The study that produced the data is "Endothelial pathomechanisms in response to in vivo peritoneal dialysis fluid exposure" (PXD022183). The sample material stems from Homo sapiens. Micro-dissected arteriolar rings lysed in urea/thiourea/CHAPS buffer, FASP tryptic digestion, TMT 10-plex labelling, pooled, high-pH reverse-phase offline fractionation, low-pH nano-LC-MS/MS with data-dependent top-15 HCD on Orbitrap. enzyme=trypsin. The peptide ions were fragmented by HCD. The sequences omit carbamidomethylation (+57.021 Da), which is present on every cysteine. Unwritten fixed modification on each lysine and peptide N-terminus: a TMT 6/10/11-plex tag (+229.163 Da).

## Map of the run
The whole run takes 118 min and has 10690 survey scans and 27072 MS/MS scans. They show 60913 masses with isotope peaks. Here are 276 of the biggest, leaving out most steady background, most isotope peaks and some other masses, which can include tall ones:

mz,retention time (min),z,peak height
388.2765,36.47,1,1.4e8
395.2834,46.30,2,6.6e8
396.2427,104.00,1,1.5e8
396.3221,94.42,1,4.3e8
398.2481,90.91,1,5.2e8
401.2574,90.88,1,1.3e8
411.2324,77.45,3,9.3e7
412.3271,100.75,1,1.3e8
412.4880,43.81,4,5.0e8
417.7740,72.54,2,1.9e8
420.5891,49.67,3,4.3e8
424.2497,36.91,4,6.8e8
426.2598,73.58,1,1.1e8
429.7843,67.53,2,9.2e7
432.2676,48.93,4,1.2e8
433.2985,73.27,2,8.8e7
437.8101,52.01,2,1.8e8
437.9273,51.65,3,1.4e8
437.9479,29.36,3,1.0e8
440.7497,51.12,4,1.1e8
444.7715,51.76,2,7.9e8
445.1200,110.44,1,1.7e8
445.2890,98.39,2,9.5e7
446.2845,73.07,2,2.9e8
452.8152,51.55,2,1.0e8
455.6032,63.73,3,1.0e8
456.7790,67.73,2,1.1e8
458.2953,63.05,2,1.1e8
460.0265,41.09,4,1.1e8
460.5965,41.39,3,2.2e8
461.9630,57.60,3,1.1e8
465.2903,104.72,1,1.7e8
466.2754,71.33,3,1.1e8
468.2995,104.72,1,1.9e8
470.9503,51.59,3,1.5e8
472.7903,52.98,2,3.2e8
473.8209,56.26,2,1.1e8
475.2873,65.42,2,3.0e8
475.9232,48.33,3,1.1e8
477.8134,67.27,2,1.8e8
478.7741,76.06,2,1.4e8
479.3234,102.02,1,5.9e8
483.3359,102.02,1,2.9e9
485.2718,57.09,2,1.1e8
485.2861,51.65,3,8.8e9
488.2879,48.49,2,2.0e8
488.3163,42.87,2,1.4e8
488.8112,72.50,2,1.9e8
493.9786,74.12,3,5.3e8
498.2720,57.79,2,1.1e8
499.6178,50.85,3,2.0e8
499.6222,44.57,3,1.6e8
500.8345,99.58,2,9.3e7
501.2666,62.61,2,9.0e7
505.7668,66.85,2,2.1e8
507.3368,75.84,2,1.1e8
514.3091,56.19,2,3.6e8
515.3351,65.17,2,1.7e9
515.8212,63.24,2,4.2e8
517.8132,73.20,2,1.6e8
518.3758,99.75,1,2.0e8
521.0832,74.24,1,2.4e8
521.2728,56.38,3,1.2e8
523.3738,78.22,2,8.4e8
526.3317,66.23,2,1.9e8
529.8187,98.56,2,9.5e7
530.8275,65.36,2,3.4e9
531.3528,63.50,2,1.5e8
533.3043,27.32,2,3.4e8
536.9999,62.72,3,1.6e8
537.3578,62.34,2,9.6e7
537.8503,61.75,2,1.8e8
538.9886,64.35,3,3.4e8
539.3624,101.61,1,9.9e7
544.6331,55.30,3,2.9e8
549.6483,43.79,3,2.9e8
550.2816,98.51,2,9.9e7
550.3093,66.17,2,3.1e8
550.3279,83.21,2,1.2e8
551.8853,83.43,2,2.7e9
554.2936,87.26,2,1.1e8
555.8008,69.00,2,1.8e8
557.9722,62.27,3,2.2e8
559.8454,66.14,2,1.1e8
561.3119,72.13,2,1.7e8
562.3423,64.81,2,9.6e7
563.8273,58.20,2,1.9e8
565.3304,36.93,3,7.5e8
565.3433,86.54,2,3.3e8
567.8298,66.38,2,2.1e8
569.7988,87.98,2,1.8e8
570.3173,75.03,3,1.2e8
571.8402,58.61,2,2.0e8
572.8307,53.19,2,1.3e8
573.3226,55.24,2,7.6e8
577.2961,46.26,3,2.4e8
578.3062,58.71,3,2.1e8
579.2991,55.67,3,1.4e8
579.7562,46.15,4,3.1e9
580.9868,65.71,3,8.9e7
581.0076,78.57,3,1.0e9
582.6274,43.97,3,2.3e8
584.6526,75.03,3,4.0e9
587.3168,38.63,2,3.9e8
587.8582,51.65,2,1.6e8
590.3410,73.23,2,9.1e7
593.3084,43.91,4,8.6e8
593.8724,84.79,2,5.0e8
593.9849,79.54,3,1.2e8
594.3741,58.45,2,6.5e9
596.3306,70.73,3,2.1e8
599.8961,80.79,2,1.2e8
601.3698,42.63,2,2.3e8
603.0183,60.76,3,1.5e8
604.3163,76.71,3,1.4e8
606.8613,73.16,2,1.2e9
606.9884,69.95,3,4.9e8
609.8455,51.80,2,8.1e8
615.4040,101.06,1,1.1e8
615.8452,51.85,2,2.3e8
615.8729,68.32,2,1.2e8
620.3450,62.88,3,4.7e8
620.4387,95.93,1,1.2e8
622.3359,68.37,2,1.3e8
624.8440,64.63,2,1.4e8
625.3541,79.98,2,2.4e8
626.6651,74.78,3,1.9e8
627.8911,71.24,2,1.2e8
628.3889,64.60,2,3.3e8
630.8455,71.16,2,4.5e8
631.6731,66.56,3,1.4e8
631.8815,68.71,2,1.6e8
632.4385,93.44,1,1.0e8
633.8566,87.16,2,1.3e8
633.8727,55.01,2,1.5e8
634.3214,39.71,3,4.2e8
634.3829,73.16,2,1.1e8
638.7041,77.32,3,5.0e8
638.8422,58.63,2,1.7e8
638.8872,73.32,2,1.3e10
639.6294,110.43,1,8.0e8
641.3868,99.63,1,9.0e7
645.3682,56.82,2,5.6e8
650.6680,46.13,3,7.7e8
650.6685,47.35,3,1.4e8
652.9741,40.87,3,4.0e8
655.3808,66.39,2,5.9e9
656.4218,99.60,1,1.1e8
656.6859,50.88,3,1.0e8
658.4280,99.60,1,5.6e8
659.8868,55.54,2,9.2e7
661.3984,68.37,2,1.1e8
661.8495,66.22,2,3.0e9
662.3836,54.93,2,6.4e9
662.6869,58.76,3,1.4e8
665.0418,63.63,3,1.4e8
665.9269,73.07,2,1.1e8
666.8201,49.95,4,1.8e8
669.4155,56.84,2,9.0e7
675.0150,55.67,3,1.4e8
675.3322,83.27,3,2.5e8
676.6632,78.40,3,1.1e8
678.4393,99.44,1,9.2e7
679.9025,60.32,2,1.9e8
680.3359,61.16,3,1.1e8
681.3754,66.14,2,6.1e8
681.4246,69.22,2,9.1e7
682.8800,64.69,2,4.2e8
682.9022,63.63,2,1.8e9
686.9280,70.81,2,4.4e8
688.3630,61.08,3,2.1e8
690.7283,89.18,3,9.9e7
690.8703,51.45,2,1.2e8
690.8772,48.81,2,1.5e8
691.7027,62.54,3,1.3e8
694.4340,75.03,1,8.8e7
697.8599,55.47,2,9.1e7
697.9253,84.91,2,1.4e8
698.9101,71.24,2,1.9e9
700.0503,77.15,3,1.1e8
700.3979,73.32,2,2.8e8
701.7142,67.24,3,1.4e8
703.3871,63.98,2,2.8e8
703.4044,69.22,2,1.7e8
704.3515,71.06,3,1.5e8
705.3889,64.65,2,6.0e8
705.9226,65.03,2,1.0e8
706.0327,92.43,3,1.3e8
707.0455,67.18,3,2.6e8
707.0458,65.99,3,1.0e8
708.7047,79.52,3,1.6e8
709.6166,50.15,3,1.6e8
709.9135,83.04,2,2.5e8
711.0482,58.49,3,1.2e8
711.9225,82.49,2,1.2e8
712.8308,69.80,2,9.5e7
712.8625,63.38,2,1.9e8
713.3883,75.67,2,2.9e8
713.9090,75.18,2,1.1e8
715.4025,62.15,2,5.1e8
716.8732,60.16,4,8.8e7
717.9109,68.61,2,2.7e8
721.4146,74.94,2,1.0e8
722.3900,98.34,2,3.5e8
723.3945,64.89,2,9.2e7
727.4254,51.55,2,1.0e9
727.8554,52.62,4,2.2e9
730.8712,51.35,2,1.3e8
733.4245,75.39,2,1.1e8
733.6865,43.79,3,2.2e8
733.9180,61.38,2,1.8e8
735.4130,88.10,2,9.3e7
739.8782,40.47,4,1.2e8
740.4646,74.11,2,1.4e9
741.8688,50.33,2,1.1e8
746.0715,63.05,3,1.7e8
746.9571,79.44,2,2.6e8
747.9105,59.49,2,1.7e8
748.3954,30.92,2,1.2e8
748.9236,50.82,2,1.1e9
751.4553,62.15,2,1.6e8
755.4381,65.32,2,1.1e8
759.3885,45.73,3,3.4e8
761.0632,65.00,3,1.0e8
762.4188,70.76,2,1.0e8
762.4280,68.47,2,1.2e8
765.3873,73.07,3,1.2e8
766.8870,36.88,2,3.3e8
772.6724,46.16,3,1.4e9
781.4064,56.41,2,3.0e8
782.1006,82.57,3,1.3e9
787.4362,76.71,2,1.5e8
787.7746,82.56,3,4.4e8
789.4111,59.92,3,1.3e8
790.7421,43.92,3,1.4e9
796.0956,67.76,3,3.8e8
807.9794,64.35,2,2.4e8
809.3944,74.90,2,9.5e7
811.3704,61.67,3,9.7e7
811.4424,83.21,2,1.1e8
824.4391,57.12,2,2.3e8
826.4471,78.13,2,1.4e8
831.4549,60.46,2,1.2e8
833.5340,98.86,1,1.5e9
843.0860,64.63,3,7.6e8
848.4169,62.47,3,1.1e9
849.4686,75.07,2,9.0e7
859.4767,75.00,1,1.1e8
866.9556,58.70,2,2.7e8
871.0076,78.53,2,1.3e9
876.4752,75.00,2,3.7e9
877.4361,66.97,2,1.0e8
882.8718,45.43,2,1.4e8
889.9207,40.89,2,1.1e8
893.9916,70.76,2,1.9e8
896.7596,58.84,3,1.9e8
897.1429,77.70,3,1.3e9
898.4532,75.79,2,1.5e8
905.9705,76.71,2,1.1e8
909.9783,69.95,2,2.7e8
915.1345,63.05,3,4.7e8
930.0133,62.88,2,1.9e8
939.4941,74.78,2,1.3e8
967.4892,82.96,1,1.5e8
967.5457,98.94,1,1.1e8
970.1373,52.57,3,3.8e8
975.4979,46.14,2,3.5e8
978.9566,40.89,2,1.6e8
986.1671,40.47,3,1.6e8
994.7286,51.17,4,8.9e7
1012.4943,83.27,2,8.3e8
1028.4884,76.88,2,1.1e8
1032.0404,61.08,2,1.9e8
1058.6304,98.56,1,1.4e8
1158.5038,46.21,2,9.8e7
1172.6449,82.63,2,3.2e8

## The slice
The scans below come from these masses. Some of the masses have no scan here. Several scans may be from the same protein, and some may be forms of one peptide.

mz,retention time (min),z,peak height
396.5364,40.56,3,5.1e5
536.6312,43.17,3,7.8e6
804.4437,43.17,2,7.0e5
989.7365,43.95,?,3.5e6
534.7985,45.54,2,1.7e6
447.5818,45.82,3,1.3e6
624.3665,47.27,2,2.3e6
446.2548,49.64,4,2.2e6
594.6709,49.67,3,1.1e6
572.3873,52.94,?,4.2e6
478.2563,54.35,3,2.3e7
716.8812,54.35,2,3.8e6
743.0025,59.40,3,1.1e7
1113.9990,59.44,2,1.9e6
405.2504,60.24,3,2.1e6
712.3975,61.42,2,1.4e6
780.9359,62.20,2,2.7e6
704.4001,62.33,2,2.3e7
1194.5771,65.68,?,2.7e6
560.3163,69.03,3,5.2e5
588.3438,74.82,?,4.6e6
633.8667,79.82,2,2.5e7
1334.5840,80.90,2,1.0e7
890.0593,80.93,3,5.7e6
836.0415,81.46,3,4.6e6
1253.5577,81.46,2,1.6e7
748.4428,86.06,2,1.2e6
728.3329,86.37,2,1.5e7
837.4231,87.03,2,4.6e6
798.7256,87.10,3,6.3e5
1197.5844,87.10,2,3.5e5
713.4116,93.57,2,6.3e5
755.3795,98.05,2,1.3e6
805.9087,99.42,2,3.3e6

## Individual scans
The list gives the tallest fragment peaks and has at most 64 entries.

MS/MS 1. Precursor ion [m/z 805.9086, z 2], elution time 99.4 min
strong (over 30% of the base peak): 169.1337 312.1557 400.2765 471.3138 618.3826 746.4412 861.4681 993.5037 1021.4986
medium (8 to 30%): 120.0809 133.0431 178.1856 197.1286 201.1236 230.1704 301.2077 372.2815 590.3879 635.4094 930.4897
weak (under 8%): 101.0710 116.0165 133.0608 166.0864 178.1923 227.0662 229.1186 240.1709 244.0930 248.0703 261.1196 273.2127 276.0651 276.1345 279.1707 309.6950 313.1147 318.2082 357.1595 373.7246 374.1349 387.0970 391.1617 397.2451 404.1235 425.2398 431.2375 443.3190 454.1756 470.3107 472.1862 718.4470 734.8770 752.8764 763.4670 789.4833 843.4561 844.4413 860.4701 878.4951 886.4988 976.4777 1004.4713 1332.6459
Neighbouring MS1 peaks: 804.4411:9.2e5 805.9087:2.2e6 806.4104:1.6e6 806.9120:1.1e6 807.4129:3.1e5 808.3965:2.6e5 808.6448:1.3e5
Possible identities:
#1 AVAFQDCPVDLF (99%)
From: Collagen alpha-1(VI) chain (COL6A1, P12109)
Fragment matches:
  101.0710 immonium Q
  120.0809 immonium F
  133.0431 immonium C(cam)
  166.0864 y(1)
  169.1337 PV-28 internal
  197.1286 PV internal
  201.1236 DL-28 internal
  229.1186 DL internal
  230.1704 intact tag
  244.0930 QD internal
  248.0703 DC-28 internal
  273.2127 a(1)
  276.0651 DC internal
  276.1345 FQ internal
  279.1707 y(2)
  301.2077 b(1)
  312.1557 PVD internal
  357.1595 CPV internal
  372.2815 a(2)
  391.1617 FQD internal
  400.2765 b(2)
  404.1235 QDC internal
  425.2398 PVDL internal
  443.3190 a(3)
  471.3138 b(3)
  472.1862 DCPV internal
  590.3879 a(4)
  618.3826 b(4)
  718.4470 a(5)
  746.4412 b(5)
  843.4561 b(6)-18
  844.4413 b(6)-17
  861.4681 b(6)
  993.5037 a(7)
  1004.4713 b(7)-17
  1021.4986 b(7)
  1332.6459 b(10)

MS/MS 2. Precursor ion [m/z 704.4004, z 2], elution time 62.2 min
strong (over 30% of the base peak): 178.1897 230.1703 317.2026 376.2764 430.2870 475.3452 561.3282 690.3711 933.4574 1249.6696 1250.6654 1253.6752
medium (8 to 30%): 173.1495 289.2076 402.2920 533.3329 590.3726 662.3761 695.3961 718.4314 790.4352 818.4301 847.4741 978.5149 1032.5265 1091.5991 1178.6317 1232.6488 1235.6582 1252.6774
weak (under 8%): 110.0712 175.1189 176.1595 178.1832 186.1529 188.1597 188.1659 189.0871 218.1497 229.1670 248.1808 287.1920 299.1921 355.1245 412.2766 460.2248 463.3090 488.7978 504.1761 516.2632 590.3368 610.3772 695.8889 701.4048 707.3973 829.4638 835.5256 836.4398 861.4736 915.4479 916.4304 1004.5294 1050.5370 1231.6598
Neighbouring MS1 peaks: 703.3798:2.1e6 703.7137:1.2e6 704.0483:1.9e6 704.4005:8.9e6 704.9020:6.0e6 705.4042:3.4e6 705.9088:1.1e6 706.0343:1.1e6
Possible identities:
#1 SLMEQDVK (99%)
From: Fermitin family homolog 2 (FERMT2, Q96AC1)
Fragment matches:
  230.1703 intact tag
  289.2076 a(1)
  317.2026 b(1)
  376.2764 y(1)
  402.2920 a(2)
  412.2766 b(2)-18
  430.2870 b(2)
  475.3452 y(2)
  504.1761 MEQD internal
  533.3329 a(3)
  561.3282 b(3)
  590.3726 y(3)
  662.3761 a(4)
  690.3711 b(4)
  695.3961 parent-18(2+)
  695.8889 parent-17(2+)
  701.4048 y(4)-17
  718.4314 y(4)
  790.4352 a(5)
  818.4301 b(5)
  829.4638 y(5)-18
  847.4741 y(5)
  915.4479 b(6)-18
  916.4304 b(6)-17
  933.4574 b(6)
  978.5149 y(6)
  1004.5294 a(7)
  1032.5265 b(7)
  1091.5991 y(7)

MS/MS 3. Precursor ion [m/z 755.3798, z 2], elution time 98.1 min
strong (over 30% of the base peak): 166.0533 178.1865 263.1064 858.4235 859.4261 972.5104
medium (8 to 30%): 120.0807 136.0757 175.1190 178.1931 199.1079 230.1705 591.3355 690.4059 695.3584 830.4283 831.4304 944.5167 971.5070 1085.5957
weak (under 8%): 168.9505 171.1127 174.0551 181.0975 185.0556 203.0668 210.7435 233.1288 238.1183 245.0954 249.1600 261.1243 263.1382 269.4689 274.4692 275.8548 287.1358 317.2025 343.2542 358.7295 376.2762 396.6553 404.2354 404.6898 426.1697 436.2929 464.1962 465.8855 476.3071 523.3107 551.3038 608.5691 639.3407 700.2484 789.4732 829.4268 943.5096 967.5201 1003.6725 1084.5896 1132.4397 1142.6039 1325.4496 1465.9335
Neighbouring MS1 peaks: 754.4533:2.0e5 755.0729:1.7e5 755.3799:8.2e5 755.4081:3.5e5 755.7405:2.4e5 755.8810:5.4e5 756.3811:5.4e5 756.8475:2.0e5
Possible identities:
#1 SSFSGYLLYPM(ox) (95%)
#2 SSFSGYLLYP(ox)M (5%)
From: Collagen alpha-1(VIII) chain (COL8A1, P27658)
Fragment matches (first sequence):
  120.0807 immonium F
  136.0757 immonium Y
  166.0533 y(1)
  199.1079 y(2)-64
  230.1705 intact tag
  233.1288 YP-28 internal
  245.0954 y(2)-18
  261.1243 YP internal
  263.1064 y(2)
  317.2025 b(1)
  404.2354 b(2)
  426.1697 y(3)
  523.3107 a(3)
  551.3038 b(3)
  695.3584 b(5)
  830.4283 a(6)
  858.4235 b(6)
  943.5096 a(7)
  971.5070 b(7)
  1084.5896 b(8)

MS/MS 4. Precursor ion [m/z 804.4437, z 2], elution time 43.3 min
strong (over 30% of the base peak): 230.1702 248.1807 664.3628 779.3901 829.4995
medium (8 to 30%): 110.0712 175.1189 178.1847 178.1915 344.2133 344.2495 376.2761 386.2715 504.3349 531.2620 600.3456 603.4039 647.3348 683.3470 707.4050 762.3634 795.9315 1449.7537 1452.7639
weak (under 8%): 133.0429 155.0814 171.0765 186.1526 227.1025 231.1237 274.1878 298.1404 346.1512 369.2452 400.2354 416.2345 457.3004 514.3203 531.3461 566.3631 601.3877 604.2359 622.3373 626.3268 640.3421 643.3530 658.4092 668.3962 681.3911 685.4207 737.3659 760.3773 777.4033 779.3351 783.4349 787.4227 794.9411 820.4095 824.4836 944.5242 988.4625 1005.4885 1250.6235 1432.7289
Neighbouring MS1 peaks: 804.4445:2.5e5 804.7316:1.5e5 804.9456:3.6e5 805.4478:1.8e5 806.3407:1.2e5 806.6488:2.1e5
Possible identities:
#1 RYDDPEVQK (99%)
From: Stress-70 protein, mitochondrial (HSPA9, P38646)
Fragment matches:
  227.1025 PE internal
  230.1702 intact tag
  376.2761 y(1)
  386.2715 b(1)
  504.3349 y(2)
  603.4039 y(3)
  647.3348 b(3)-17
  664.3628 b(3)
  762.3634 b(4)-17
  779.3901 b(4)
  795.9315 parent-17(2+)
  829.4995 y(5)
  944.5242 y(6)
  988.4625 b(6)-17
  1005.4885 b(6)

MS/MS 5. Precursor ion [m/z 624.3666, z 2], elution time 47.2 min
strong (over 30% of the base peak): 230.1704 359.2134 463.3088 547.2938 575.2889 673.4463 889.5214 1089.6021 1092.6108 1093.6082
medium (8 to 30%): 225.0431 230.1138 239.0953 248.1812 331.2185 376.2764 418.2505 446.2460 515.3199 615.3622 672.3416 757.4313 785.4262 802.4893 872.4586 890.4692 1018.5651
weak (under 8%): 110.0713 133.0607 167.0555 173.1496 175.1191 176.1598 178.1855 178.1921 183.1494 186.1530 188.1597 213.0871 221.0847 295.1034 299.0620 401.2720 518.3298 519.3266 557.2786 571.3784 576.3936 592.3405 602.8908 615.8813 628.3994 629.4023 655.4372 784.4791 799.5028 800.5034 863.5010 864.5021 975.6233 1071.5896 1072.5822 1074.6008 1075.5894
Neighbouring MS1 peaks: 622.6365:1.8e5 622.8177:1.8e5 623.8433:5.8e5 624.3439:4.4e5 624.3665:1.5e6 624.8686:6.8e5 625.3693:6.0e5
Possible identities:
#1 ESEPLSK (99%)
From: Monocarboxylate transporter 2 (SLC16A7, O60669)
Fragment matches:
  230.1704 intact tag
  331.2185 a(1)
  359.2134 b(1)
  376.2764 y(1)
  418.2505 a(2)
  446.2460 b(2)
  463.3088 y(2)
  547.2938 a(3)
  557.2786 b(3)-18
  575.2889 b(3)
  576.3936 y(3)
  615.3622 parent-18(2+)
  655.4372 y(4)-18
  672.3416 b(4)
  673.4463 y(4)
  757.4313 a(5)
  784.4791 y(5)-18
  785.4262 b(5)
  802.4893 y(5)
  872.4586 b(6)
  889.5214 y(6)

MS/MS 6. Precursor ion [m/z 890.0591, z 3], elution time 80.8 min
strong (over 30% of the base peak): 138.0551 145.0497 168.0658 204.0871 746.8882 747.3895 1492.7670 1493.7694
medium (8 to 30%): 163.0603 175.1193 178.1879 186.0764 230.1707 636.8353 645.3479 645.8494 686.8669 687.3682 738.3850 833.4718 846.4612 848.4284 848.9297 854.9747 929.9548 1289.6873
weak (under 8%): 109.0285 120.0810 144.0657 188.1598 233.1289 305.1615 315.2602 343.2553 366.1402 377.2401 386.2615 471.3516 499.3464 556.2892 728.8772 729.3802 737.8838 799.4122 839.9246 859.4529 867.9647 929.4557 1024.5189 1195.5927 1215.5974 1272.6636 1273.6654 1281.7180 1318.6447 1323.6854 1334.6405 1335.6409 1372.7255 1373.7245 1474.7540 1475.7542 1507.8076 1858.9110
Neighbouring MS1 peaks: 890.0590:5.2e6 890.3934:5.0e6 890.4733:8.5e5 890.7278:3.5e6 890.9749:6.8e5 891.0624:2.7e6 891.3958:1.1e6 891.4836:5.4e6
Possible identities:
#1 FN(HexNAc2Hex6)GSVSFFR (90%)
From: Microfibril-associated glycoprotein 4 (MFAP4, P55083)
Fragment matches:
  120.0810 immonium F
  138.0551 oxonium HexNAc fragment
  144.0657 oxonium HexNAc fragment
  168.0658 oxonium HexNAc-2H2O
  175.1193 y(1)
  186.0764 oxonium HexNAc-H2O
  204.0871 oxonium HexNAc
  230.1707 intact tag
  305.1615 y(2)-17
  366.1402 oxonium HexHexNAc
  377.2401 b(1)
  556.2892 y(4)
  645.3479 Y0(2+)
  645.8494 Y0(2+)+i
  746.8882 Y1(2+)
  747.3895 Y1(2+)+i
  799.4122 y(7)
  848.4284 Y2(2+)
  929.4557 Y3(2+)
  1289.6873 Y0
  1492.7670 Y1
  1493.7694 Y1+i

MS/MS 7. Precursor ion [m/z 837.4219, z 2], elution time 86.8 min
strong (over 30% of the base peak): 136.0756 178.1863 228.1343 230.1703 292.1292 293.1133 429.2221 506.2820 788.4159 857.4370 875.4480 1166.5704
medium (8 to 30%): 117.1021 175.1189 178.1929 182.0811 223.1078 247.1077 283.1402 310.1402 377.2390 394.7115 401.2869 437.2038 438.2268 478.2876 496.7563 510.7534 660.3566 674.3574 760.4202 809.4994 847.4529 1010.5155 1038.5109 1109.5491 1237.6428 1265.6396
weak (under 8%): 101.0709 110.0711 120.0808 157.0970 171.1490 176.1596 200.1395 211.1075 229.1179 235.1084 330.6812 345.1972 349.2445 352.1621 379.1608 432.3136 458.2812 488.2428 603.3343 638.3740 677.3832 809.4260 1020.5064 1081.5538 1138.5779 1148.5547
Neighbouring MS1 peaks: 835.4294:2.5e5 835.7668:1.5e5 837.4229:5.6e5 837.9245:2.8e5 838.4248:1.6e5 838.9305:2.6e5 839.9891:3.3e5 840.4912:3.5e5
Possible identities:
#1 FEPGQSYAGVVQY (99%)
From: Collagen alpha-1(VI) chain (COL6A1, P12109)
Fragment matches:
  101.0709 immonium Q
  120.0808 immonium F
  136.0756 immonium Y
  157.0970 GV internal
  182.0811 y(1)
  200.1395 VQ-28 internal
  228.1343 VQ internal
  230.1703 intact tag
  235.1084 YA internal
  283.1402 PGQ internal
  292.1292 y(2)-18
  293.1133 y(2)-17
  310.1402 y(2)
  349.2445 a(1)
  377.2390 b(1)
  379.1608 QSY internal
  478.2876 a(2)
  506.2820 b(2)
  603.3343 b(3)
  660.3566 b(4)
  760.4202 a(5)
  788.4159 b(5)
  847.4529 a(6)
  857.4370 b(6)-18
  875.4480 b(6)
  1010.5155 a(7)
  1020.5064 b(7)-18
  1038.5109 b(7)
  1081.5538 a(8)
  1109.5491 b(8)
  1138.5779 a(9)
  1148.5547 b(9)-18
  1166.5704 b(9)
  1237.6428 a(10)
  1265.6396 b(10)

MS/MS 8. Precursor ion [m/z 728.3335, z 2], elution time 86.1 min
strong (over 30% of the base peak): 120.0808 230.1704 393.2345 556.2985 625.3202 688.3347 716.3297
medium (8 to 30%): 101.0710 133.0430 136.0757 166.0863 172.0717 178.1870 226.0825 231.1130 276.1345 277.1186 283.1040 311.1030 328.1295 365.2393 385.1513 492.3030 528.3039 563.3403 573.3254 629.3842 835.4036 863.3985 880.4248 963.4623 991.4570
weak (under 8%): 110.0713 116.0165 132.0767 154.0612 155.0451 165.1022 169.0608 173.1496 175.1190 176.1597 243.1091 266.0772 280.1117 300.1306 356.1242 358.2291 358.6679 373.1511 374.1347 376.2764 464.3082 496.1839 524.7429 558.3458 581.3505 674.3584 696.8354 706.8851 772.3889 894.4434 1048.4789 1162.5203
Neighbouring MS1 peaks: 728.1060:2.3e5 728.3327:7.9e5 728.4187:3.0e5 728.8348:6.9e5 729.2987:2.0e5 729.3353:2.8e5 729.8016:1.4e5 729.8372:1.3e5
Possible identities: no confident match

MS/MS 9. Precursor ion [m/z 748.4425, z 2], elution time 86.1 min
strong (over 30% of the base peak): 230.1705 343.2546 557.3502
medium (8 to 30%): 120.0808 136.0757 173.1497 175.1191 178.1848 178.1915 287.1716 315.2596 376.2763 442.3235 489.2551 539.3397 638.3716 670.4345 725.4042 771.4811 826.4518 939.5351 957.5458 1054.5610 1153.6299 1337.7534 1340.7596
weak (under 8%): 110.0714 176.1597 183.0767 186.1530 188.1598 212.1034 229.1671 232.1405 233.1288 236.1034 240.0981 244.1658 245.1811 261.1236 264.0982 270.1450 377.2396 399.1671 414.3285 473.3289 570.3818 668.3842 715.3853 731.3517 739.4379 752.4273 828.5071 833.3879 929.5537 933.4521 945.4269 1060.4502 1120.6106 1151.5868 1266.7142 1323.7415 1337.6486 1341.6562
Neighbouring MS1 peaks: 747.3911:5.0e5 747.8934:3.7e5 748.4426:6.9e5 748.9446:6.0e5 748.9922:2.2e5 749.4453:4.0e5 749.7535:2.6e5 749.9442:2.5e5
Possible identities:
#1 LVDLTGEYK (99%)
From: Monocarboxylate transporter 2 (SLC16A7, O60669)
Fragment matches:
  136.0757 immonium Y
  230.1705 intact tag
  315.2596 a(1)
  343.2546 b(1)
  376.2763 y(1)
  414.3285 a(2)
  442.3235 b(2)
  539.3397 y(2)
  557.3502 b(3)
  668.3842 y(3)
  670.4345 b(4)
  725.4042 y(4)
  739.4379 parent-18(2+)
  771.4811 b(5)
  826.4518 y(5)
  828.5071 b(6)
  929.5537 a(7)
  939.5351 y(6)
  957.5458 b(7)
  1054.5610 y(7)
  1120.6106 b(8)
  1153.6299 y(8)

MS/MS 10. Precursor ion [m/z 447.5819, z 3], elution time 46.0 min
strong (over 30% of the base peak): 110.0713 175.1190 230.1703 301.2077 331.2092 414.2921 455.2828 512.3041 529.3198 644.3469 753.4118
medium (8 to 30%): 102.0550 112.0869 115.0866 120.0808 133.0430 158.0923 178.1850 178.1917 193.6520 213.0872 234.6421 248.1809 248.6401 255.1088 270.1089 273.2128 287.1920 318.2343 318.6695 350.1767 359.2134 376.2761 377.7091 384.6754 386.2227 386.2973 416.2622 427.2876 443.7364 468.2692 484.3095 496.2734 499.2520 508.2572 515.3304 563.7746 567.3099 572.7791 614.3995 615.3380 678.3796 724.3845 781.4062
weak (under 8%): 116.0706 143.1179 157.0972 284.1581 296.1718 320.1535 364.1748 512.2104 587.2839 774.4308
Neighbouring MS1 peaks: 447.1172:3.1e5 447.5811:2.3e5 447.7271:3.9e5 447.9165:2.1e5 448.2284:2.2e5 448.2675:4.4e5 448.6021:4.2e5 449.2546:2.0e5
Possible identities:
#1 EHACVVAGLR (99%)
From: Prostamide/prostaglandin F synthase (PRXL2B, Q8TBF2)
Fragment matches:
  102.0550 immonium E
  110.0713 immonium H
  112.0869 immonium R-17
  133.0430 immonium C(cam)
  158.0923 y(1)-17
  175.1190 y(1)
  230.1703 intact tag
  248.6401 b(2)(2+)
  284.1581 b(3)(2+)
  359.2134 b(1)
  364.1748 b(4)(2+)
  416.2622 y(4)
  496.2734 b(2)
  515.3304 y(5)
  567.3099 b(3)
  614.3995 y(6)
  774.4308 y(7)
Apparently also in the isolation window: AIDDEEDRFHGVR/4 at m/z 447.73, with y(3) 331.2092, b(2) 414.2921, y(4) 468.2692, b(3) 529.3198, y(5) 615.3380, b(4) 644.3469

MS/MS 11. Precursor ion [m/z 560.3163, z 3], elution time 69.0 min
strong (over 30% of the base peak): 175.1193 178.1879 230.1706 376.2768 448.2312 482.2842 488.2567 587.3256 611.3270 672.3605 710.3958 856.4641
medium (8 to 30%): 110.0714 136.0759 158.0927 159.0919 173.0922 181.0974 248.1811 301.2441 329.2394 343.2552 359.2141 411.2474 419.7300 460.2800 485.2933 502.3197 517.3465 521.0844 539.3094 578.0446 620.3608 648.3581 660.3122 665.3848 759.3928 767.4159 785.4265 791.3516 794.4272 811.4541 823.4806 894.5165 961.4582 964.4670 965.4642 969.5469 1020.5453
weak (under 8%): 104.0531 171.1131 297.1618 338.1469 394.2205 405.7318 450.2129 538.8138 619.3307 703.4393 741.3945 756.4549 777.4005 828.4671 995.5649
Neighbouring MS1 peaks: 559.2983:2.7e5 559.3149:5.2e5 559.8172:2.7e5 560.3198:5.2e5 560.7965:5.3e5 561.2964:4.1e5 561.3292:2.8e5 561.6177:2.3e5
Possible identities:
#1 EEVPTALVEAHVR (99%)
From: SWI/SNF complex subunit SMARCC2 (SMARCC2, Q8TAQ2)
Fragment matches:
  110.0714 immonium H
  158.0927 y(1)-17
  175.1193 y(1)
  230.1706 intact tag
  297.1618 y(5)-18(2+)
  338.1469 EAH internal
  359.2141 b(1)
  394.2205 y(3)-17
  411.2474 y(3)
  482.2842 y(4)
  488.2567 b(2)
  587.3256 b(3)
  611.3270 y(5)
  710.3958 y(6)
  767.4159 b(5)-18
  785.4265 b(5)
  823.4806 y(7)
  828.4671 a(6)
  856.4641 b(6)
  894.5165 y(8)
  969.5469 b(7)
  995.5649 y(9)

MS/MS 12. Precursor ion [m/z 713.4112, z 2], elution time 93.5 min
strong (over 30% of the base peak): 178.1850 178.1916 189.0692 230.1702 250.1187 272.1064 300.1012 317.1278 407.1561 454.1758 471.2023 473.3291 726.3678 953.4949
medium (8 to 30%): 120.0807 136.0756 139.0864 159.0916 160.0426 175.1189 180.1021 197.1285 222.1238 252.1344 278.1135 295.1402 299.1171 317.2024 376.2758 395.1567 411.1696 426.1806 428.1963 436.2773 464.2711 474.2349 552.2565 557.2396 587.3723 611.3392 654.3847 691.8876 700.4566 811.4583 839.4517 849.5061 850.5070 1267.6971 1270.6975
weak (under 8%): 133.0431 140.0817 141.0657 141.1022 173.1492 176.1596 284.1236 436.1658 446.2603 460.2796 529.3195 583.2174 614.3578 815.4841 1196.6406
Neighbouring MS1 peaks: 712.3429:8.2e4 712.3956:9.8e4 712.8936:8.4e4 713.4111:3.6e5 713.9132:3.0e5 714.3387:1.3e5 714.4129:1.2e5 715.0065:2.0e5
Possible identities:
#1 SFFDLNPK (99%)
From: Fermitin family homolog 2 (FERMT2, Q96AC1) (or a close relative)
Fragment matches:
  120.0807 immonium F
  230.1702 intact tag
  317.2024 b(1)
  376.2758 y(1)
  436.2773 a(2)
  446.2603 b(2)-18
  464.2711 b(2)
  473.3291 y(2)
  587.3723 y(3)
  611.3392 b(3)
  700.4566 y(4)
  726.3678 b(4)
  811.4583 a(5)
  815.4841 y(5)
  839.4517 b(5)
  953.4949 b(6)

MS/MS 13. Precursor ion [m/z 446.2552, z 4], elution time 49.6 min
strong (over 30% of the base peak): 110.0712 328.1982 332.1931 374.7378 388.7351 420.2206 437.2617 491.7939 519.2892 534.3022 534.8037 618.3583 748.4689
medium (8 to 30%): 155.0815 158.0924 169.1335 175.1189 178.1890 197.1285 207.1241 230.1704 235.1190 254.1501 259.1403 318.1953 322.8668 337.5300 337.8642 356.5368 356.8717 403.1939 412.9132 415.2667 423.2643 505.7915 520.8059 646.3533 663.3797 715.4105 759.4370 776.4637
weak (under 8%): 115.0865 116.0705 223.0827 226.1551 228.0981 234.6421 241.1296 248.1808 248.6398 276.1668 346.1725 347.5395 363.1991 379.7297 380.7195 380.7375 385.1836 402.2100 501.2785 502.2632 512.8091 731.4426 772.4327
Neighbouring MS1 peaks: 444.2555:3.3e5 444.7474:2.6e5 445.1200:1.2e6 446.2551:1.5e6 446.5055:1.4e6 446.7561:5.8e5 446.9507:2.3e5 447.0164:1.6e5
Possible identities:
#1 RYNIPHGPVVGSTR (99%)
From: Emerin (EMD, P50402)
Fragment matches:
  110.0712 immonium H
  155.0815 GP internal
  158.0924 y(1)-17
  169.1335 PV-28 internal
  175.1189 y(1)
  197.1285 PV internal
  207.1241 PH-28 internal
  230.1704 intact tag
  235.1190 PH internal
  254.1501 GPV internal
  259.1403 y(2)-17
  276.1668 y(2)
  332.1931 b(3)(2+)
  337.5300 b(6)(3+)
  337.8642 b(6)(3+)+i
  346.1725 y(3)-17
  356.5368 b(7)(3+)
  356.8717 b(7)(3+)+i
  363.1991 y(3)
  379.7297 b(4)-18(2+)
  388.7351 b(4)(2+)
  402.2100 y(4)-18
  403.1939 y(4)-17
  420.2206 y(4)
  437.2617 b(5)(2+)
  501.2785 y(5)-18
  502.2632 y(5)-17
  505.7915 b(6)(2+)
  519.2892 y(5)
  534.3022 b(7)(2+)
  534.8037 b(7)(2+)+i
  618.3583 y(6)
  646.3533 b(3)-17
  663.3797 b(3)
  715.4105 y(7)
  748.4689 a(4)
  759.4370 b(4)-17
  772.4327 y(8)
  776.4637 b(4)

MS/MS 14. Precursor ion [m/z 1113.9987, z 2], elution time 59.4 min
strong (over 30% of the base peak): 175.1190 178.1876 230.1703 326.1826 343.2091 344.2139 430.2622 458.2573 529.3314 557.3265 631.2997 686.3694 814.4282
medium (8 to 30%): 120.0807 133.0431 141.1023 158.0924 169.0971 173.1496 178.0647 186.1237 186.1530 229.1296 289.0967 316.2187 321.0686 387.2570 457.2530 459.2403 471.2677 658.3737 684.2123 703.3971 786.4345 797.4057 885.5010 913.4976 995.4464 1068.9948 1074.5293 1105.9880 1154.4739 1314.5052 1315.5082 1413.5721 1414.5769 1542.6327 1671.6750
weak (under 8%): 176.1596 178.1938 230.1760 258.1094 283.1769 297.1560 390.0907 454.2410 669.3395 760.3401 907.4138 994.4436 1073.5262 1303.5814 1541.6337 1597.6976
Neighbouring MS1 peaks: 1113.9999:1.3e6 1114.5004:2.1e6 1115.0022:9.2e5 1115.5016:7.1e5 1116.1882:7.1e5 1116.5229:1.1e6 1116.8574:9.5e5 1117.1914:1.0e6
Possible identities:
#1 NNVEQVCCSFECQPAR (99%)
From: Collagen alpha-1(VI) chain (COL6A1, P12109)
Fragment matches:
  120.0807 immonium F
  133.0431 immonium C(cam)
  141.1023 PA-28 internal
  158.0924 y(1)-17
  169.0971 PA internal
  175.1190 y(1)
  229.1296 y(2)-17
  230.1703 intact tag
  258.1094 EQ internal
  289.0967 CQ internal
  297.1560 QPA internal
  316.2187 a(1)
  321.0686 CC internal
  326.1826 y(3)-17
  343.2091 y(3)
  344.2139 b(1)
  430.2622 a(2)
  454.2410 y(4)-17
  458.2573 b(2)
  471.2677 y(4)
  529.3314 a(3)
  557.3265 b(3)
  631.2997 y(5)
  658.3737 a(4)
  669.3395 b(4)-17
  686.3694 b(4)
  760.3401 y(6)
  786.4345 a(5)
  797.4057 b(5)-17
  814.4282 b(5)
  885.5010 a(6)
  907.4138 y(7)
  913.4976 b(6)
  994.4436 y(8)
  1073.5262 b(7)
  1154.4739 y(9)
  1314.5052 y(10)
  1315.5082 y(10)+i
  1413.5721 y(11)
  1541.6337 y(12)

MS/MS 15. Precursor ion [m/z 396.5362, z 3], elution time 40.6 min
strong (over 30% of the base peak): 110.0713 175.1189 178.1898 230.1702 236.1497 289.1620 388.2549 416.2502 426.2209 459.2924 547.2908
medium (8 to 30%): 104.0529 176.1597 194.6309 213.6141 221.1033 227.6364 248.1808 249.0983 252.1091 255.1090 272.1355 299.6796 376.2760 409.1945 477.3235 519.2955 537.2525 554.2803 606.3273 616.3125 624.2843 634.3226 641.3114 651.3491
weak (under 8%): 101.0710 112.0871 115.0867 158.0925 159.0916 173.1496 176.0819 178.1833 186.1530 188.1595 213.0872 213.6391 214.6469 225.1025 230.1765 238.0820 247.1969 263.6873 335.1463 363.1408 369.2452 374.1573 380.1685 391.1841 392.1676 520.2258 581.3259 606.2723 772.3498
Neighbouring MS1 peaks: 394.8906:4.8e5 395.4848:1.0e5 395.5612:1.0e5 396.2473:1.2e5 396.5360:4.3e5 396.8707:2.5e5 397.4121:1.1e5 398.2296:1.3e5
Possible identities:
#1 WMSQHNR (99%)
From: Platelet-activating factor acetylhydrolase IB subunit alpha2 (PAFAH1B2, P68402)
Fragment matches:
  101.0710 immonium Q
  104.0529 immonium M
  110.0713 immonium H
  112.0871 immonium R-17
  158.0925 y(1)-17
  159.0916 immonium W
  175.1189 y(1)
  213.6141 y(3)(2+)
  230.1702 intact tag
  252.1091 HN internal
  272.1355 y(2)-17
  289.1620 y(2)
  380.1685 QHN internal
  388.2549 a(1)
  409.1945 y(3)-17
  416.2502 b(1)
  426.2209 y(3)
  519.2955 a(2)
  537.2525 y(4)-17
  547.2908 b(2)
  554.2803 y(4)
  606.3273 a(3)
  616.3125 b(3)-18
  624.2843 y(5)-17
  634.3226 b(3)
  641.3114 y(5)
  772.3498 y(6)

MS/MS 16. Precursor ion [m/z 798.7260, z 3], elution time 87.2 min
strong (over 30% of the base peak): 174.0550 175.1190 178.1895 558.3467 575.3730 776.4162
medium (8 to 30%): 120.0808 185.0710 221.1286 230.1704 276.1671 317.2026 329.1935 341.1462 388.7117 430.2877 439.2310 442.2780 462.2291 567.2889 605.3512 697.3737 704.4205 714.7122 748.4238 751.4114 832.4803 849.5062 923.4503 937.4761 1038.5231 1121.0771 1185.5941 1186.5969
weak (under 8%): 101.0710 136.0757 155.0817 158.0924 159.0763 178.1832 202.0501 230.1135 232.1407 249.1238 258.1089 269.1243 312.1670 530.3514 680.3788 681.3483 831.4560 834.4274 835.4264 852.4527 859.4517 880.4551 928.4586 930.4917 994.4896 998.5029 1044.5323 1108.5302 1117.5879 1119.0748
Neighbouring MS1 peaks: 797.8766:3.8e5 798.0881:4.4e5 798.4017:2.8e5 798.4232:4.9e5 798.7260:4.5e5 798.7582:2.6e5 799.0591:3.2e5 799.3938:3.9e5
Possible identities:
#1 SLQW(diox)M(ox)AGGTFTGEALQYTR (90%)
From: Collagen alpha-1(VI) chain (COL6A1, P12109)
Fragment matches:
  101.0710 immonium Q
  120.0808 immonium F
  136.0757 immonium Y
  158.0924 y(1)-17
  175.1190 y(1)
  230.1704 intact tag
  258.1089 GEA internal
  276.1671 y(2)
  317.2026 b(1)
  430.2877 b(2)
  439.2310 y(3)
  530.3514 a(3)
  558.3467 b(3)
  567.2889 y(4)
  680.3788 y(5)
  748.4238 a(4)
  751.4114 y(6)
  776.4162 b(4)
  859.4517 b(5)-64
  880.4551 y(7)
  923.4503 b(5)
  930.4917 b(6)-64
  937.4761 y(8)
  994.4896 b(6)
  1038.5231 y(9)
  1044.5323 b(8)-64
  1108.5302 b(8)
  1185.5941 y(10)
  1186.5969 y(10)+i

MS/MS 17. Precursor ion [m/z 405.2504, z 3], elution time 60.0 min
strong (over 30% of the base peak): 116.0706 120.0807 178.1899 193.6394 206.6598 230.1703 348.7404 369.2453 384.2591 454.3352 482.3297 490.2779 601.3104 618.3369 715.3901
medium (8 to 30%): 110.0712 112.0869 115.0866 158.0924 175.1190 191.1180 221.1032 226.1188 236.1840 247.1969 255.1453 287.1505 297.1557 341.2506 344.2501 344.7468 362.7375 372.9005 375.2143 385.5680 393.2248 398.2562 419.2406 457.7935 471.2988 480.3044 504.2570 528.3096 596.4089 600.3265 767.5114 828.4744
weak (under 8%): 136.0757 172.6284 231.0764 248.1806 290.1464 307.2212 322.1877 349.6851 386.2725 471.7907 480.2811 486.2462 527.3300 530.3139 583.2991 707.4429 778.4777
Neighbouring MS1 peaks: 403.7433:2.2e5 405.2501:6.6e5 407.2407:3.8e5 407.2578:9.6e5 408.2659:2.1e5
Possible identities:
#1 RLPQAFRP (99%)
From: Intercellular adhesion molecule 2 (ICAM2, P13598)
Fragment matches:
  112.0869 immonium R-17
  116.0706 y(1)
  120.0807 immonium F
  193.6394 b(1)(2+)
  226.1188 PQ internal
  230.1703 intact tag
  255.1453 y(2)-17
  297.1557 PQA internal
  349.6851 y(6)-17(2+)
  362.7375 b(4)(2+)
  375.2143 AFR internal
  386.2725 b(1)
  398.2562 b(5)(2+)
  419.2406 y(3)
  471.7907 b(6)(2+)
  482.3297 b(2)-17
  490.2779 y(4)
  596.4089 b(3)
  600.3265 PQAFR internal
  601.3104 y(5)-17
  618.3369 y(5)
  707.4429 b(4)-17
  715.3901 y(6)
  778.4777 b(5)-17
  828.4744 y(7)

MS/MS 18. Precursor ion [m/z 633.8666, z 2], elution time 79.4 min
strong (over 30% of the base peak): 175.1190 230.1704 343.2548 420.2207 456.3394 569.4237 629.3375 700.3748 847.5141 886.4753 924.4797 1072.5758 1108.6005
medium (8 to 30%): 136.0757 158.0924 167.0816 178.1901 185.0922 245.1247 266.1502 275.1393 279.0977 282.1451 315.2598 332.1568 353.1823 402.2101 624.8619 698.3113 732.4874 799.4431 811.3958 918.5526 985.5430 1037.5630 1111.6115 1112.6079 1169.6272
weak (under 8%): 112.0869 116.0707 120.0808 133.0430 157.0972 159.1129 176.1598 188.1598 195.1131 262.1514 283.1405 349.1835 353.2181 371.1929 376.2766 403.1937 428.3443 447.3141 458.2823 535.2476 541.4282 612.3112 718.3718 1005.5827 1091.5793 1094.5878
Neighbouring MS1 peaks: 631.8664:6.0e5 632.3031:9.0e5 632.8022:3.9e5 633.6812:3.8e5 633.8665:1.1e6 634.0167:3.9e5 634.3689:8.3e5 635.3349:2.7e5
Possible identities:
#1 LLIYDASSR (99%)
From: Immunoglobulin kappa variable 3D-20 (IGKV3D-20, A0A0C4DH25)
Fragment matches:
  112.0869 immonium R-17
  136.0757 immonium Y
  158.0924 y(1)-17
  175.1190 y(1)
  230.1704 intact tag
  245.1247 y(2)-17
  262.1514 y(2)
  279.0977 YD internal
  315.2598 a(1)
  332.1568 y(3)-17
  343.2548 b(1)
  349.1835 y(3)
  402.2101 y(4)-18
  403.1937 y(4)-17
  420.2207 y(4)
  428.3443 a(2)
  456.3394 b(2)
  535.2476 y(5)
  541.4282 a(3)
  569.4237 b(3)
  624.8619 parent-18(2+)
  698.3113 y(6)
  732.4874 b(4)
  811.3958 y(7)
  847.5141 b(5)
  918.5526 b(6)
  924.4797 y(8)
  1005.5827 b(7)

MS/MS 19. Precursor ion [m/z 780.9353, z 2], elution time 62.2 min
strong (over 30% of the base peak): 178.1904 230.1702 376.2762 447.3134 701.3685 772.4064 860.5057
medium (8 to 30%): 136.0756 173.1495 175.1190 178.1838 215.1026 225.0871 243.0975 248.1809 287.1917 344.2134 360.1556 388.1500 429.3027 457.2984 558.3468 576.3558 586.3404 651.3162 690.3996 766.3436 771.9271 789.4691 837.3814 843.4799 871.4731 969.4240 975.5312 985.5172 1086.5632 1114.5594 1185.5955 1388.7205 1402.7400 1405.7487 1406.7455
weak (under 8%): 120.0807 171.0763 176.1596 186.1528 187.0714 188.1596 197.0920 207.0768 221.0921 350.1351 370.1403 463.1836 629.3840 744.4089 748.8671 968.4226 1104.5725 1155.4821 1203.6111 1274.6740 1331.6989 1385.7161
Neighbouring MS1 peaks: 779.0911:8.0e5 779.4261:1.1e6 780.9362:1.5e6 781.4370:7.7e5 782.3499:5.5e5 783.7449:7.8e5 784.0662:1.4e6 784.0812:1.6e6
Possible identities:
#1 GGLEDAVNEAK (99%)
From: Collagen alpha-1(VI) chain (COL6A1, P12109)
Fragment matches:
  187.0714 DA internal
  230.1702 intact tag
  287.1917 b(1)
  344.2134 b(2)
  376.2762 y(1)
  429.3027 a(3)
  447.3134 y(2)
  457.2984 b(3)
  558.3468 y(3)-18
  576.3558 y(3)
  586.3404 b(4)
  690.3996 y(4)
  701.3685 b(5)
  744.4089 a(6)
  771.9271 parent-18(2+)
  772.4064 b(6)
  789.4691 y(5)
  843.4799 y(6)-17
  860.5057 y(6)
  871.4731 b(7)
  975.5312 y(7)
  985.5172 b(8)
  1086.5632 y(8)-18
  1104.5725 y(8)
  1114.5594 b(9)
  1185.5955 b(10)
  1274.6740 y(10)

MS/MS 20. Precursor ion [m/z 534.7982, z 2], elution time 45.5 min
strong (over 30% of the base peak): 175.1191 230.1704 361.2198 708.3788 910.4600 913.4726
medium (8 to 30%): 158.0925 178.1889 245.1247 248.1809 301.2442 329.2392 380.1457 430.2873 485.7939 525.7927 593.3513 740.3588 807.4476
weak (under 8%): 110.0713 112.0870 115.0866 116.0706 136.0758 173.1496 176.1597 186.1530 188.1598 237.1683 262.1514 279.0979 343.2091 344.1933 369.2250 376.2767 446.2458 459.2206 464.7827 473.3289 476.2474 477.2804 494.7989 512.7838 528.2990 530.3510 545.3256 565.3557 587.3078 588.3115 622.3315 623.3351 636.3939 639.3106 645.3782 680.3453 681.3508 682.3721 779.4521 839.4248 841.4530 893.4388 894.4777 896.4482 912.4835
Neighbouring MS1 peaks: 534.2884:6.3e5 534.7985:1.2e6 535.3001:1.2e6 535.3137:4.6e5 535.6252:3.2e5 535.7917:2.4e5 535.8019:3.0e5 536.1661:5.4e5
Possible identities:
#1 VTYDVSR (99%)
From: Inter-alpha-trypsin inhibitor heavy chain H1 (ITIH1, P19827)
Fragment matches:
  112.0870 immonium R-17
  136.0758 immonium Y
  158.0925 y(1)-17
  175.1191 y(1)
  230.1704 intact tag
  245.1247 y(2)-17
  262.1514 y(2)
  279.0979 YD internal
  301.2442 a(1)
  329.2392 b(1)
  343.2091 y(3)-18
  344.1933 y(3)-17
  361.2198 y(3)
  380.1457 TYD internal
  430.2873 b(2)
  459.2206 y(4)-17
  476.2474 y(4)
  525.7927 parent-18(2+)
  565.3557 a(3)
  593.3513 b(3)
  639.3106 y(5)
  708.3788 b(4)
  740.3588 y(6)
  779.4521 a(5)
  807.4476 b(5)
  894.4777 b(6)

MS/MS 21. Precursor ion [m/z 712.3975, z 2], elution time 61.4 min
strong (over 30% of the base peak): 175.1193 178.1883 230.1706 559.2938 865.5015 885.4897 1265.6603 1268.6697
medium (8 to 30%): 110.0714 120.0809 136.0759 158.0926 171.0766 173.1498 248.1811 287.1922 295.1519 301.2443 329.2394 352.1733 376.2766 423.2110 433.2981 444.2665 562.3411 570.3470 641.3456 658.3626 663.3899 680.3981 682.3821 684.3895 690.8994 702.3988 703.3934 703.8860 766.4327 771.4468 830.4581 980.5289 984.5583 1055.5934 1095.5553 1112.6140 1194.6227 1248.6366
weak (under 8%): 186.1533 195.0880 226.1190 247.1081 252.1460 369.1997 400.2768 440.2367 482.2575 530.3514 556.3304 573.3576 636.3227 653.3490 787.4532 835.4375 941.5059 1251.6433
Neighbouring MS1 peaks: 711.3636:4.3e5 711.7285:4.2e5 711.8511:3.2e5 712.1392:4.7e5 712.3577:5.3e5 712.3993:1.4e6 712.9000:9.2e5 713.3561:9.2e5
Possible identities:
#1 VDDVINVAGHR (99%)
From: Acyl-CoA synthetase short-chain family member 3, mitochondrial (ACSS3, Q9H6R3)
Fragment matches:
  110.0714 immonium H
  158.0926 y(1)-17
  175.1193 y(1)
  195.0880 GH internal
  230.1706 intact tag
  295.1519 y(2)-17
  301.2443 a(1)
  329.2394 b(1)
  352.1733 y(3)-17
  369.1997 y(3)
  423.2110 y(4)-17
  440.2367 y(4)
  444.2665 b(2)
  482.2575 y(9)-17(2+)
  559.2938 b(3)
  636.3227 y(6)-17
  653.3490 y(6)
  658.3626 b(4)
  703.3934 parent-18(2+)
  703.8860 parent-17(2+)
  766.4327 y(7)
  771.4468 b(5)
  865.5015 y(8)
  885.4897 b(6)
  980.5289 y(9)
  984.5583 b(7)
  1055.5934 b(8)
  1095.5553 y(10)
  1112.6140 b(9)

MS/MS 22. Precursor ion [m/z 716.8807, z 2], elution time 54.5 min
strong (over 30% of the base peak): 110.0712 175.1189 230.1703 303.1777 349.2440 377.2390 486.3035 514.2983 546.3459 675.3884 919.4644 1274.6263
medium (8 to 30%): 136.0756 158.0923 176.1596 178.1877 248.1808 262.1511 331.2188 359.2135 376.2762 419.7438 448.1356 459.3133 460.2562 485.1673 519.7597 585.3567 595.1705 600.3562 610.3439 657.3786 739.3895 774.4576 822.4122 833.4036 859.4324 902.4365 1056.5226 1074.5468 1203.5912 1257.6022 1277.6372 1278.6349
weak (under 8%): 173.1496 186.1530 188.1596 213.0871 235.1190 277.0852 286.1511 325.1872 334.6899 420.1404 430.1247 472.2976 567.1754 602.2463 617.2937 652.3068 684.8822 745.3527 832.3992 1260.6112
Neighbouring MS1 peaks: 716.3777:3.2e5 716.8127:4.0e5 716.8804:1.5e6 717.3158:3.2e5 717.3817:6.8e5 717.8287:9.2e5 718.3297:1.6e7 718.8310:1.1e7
Possible identities:
#1 FHPGLGYEQR (99%)
From: Prostaglandin F2 receptor negative regulator (PTGFRN, Q9P2B2)
Fragment matches:
  110.0712 immonium H
  136.0756 immonium Y
  158.0923 y(1)-17
  175.1189 y(1)
  230.1703 intact tag
  235.1190 HP internal
  286.1511 y(2)-17
  303.1777 y(2)
  325.1872 PGLG internal
  349.2440 a(1)
  377.2390 b(1)
  419.7438 b(6)(2+)
  486.3035 a(2)
  514.2983 b(2)
  519.7597 y(9)-18(2+)
  617.2937 PGLGYE internal
  652.3068 y(5)
  822.4122 y(7)
  902.4365 y(8)-17
  919.4644 y(8)
  1056.5226 y(9)

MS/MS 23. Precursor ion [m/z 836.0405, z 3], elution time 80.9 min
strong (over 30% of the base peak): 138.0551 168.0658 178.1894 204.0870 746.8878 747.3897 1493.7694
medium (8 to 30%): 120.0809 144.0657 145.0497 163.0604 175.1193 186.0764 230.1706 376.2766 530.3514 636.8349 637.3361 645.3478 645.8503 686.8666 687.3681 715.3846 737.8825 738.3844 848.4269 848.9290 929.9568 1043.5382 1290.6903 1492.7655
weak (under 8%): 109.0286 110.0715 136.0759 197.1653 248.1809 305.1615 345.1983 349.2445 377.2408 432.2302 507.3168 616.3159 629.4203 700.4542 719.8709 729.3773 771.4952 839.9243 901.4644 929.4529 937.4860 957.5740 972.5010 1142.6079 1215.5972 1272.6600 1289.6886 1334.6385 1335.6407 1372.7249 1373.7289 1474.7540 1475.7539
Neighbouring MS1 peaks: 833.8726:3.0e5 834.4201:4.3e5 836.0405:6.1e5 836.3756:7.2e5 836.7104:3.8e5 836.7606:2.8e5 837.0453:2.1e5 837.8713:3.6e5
Possible identities:
#1 FN(HexNAc2Hex5)GSVSFFR (90%)
From: Microfibril-associated glycoprotein 4 (MFAP4, P55083)
Fragment matches:
  120.0809 immonium F
  138.0551 oxonium HexNAc fragment
  144.0657 oxonium HexNAc fragment
  168.0658 oxonium HexNAc-2H2O
  175.1193 y(1)
  186.0764 oxonium HexNAc-H2O
  204.0870 oxonium HexNAc
  230.1706 intact tag
  305.1615 y(2)-17
  349.2445 a(1)
  377.2408 b(1)
  637.3361 y(5)-18
  645.3478 Y0(2+)
  645.8503 Y0(2+)+i
  746.8878 Y1(2+)
  747.3897 Y1(2+)+i
  848.4269 Y2(2+)
  848.9290 Y2(2+)+i
  929.4529 Y3(2+)
  1289.6886 Y0
  1492.7655 Y1

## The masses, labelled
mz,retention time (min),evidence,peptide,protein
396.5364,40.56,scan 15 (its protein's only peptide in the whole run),WMSQHNR,PAFAH1B2 (rests on one peptide)
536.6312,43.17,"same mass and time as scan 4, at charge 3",RYDDPEVQK,HSPA9
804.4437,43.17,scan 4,RYDDPEVQK,HSPA9
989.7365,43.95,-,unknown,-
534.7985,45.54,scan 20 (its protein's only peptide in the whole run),VTYDVSR,ITIH1 (rests on one peptide)
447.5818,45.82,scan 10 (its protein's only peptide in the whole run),EHACVVAGLR,PRXL2B (rests on one peptide)
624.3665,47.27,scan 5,ESEPLSK,SLC16A7
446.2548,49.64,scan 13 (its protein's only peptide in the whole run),RYNIPHGPVVGSTR,EMD (rests on one peptide)
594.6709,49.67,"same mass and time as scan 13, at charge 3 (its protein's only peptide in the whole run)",RYNIPHGPVVGSTR,EMD (rests on one peptide)
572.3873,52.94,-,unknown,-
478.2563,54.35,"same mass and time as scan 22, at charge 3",FHPGLGYEQR,PTGFRN
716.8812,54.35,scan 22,FHPGLGYEQR,PTGFRN
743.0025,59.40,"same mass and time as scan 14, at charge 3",NNVEQVCCSFECQPAR,COL6A1
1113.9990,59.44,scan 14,NNVEQVCCSFECQPAR,COL6A1
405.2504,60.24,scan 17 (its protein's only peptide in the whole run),RLPQAFRP,ICAM2 (rests on one peptide)
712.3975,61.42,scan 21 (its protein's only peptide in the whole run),VDDVINVAGHR,ACSS3 (rests on one peptide)
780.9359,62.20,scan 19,GGLEDAVNEAK,COL6A1
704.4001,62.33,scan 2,SLMEQDVK,FERMT2
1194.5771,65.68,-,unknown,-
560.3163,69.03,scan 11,EEVPTALVEAHVR,SMARCC2
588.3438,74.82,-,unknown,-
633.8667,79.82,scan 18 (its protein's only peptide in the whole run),LLIYDASSR,IGKV3D-20 (rests on one peptide)
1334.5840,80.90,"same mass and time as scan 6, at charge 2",FN(HexNAc2Hex6)GSVSFFR,MFAP4
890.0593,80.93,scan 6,FN(HexNAc2Hex6)GSVSFFR,MFAP4
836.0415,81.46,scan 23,FN(HexNAc2Hex5)GSVSFFR,MFAP4
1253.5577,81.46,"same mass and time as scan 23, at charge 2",FN(HexNAc2Hex5)GSVSFFR,MFAP4
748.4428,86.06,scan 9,LVDLTGEYK,SLC16A7
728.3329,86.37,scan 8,unknown,-
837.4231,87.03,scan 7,FEPGQSYAGVVQY,COL6A1
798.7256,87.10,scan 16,SLQW(diox)M(ox)AGGTFTGEALQYTR,COL6A1
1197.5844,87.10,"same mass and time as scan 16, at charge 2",SLQW(diox)M(ox)AGGTFTGEALQYTR,COL6A1
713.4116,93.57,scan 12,SFFDLNPK,FERMT2 (or a close relative)
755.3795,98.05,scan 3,SSFSGYLLYPM(ox) (site uncertain),COL8A1
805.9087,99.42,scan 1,AVAFQDCPVDLF,COL6A1

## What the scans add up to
- Scans 1, 7, 14, 16 and 19: 5 peptides of Collagen alpha-1(VI) chain (COL6A1, P12109). These scans cover residues 28-39, 170-180, 241-256, 653-665 and 693-711 of its 1028 residues.
- Scans 2 and 12: 2 peptides of Fermitin family homolog 2 (FERMT2, Q96AC1). These scans cover residues 258-265 and 278-285 of its 680 residues. 1 of the peptides could also come from a close relative.
- Scans 5 and 9: 2 peptides of Monocarboxylate transporter 2 (SLC16A7, O60669). These scans cover residues 396-404 and 447-453 of its 478 residues.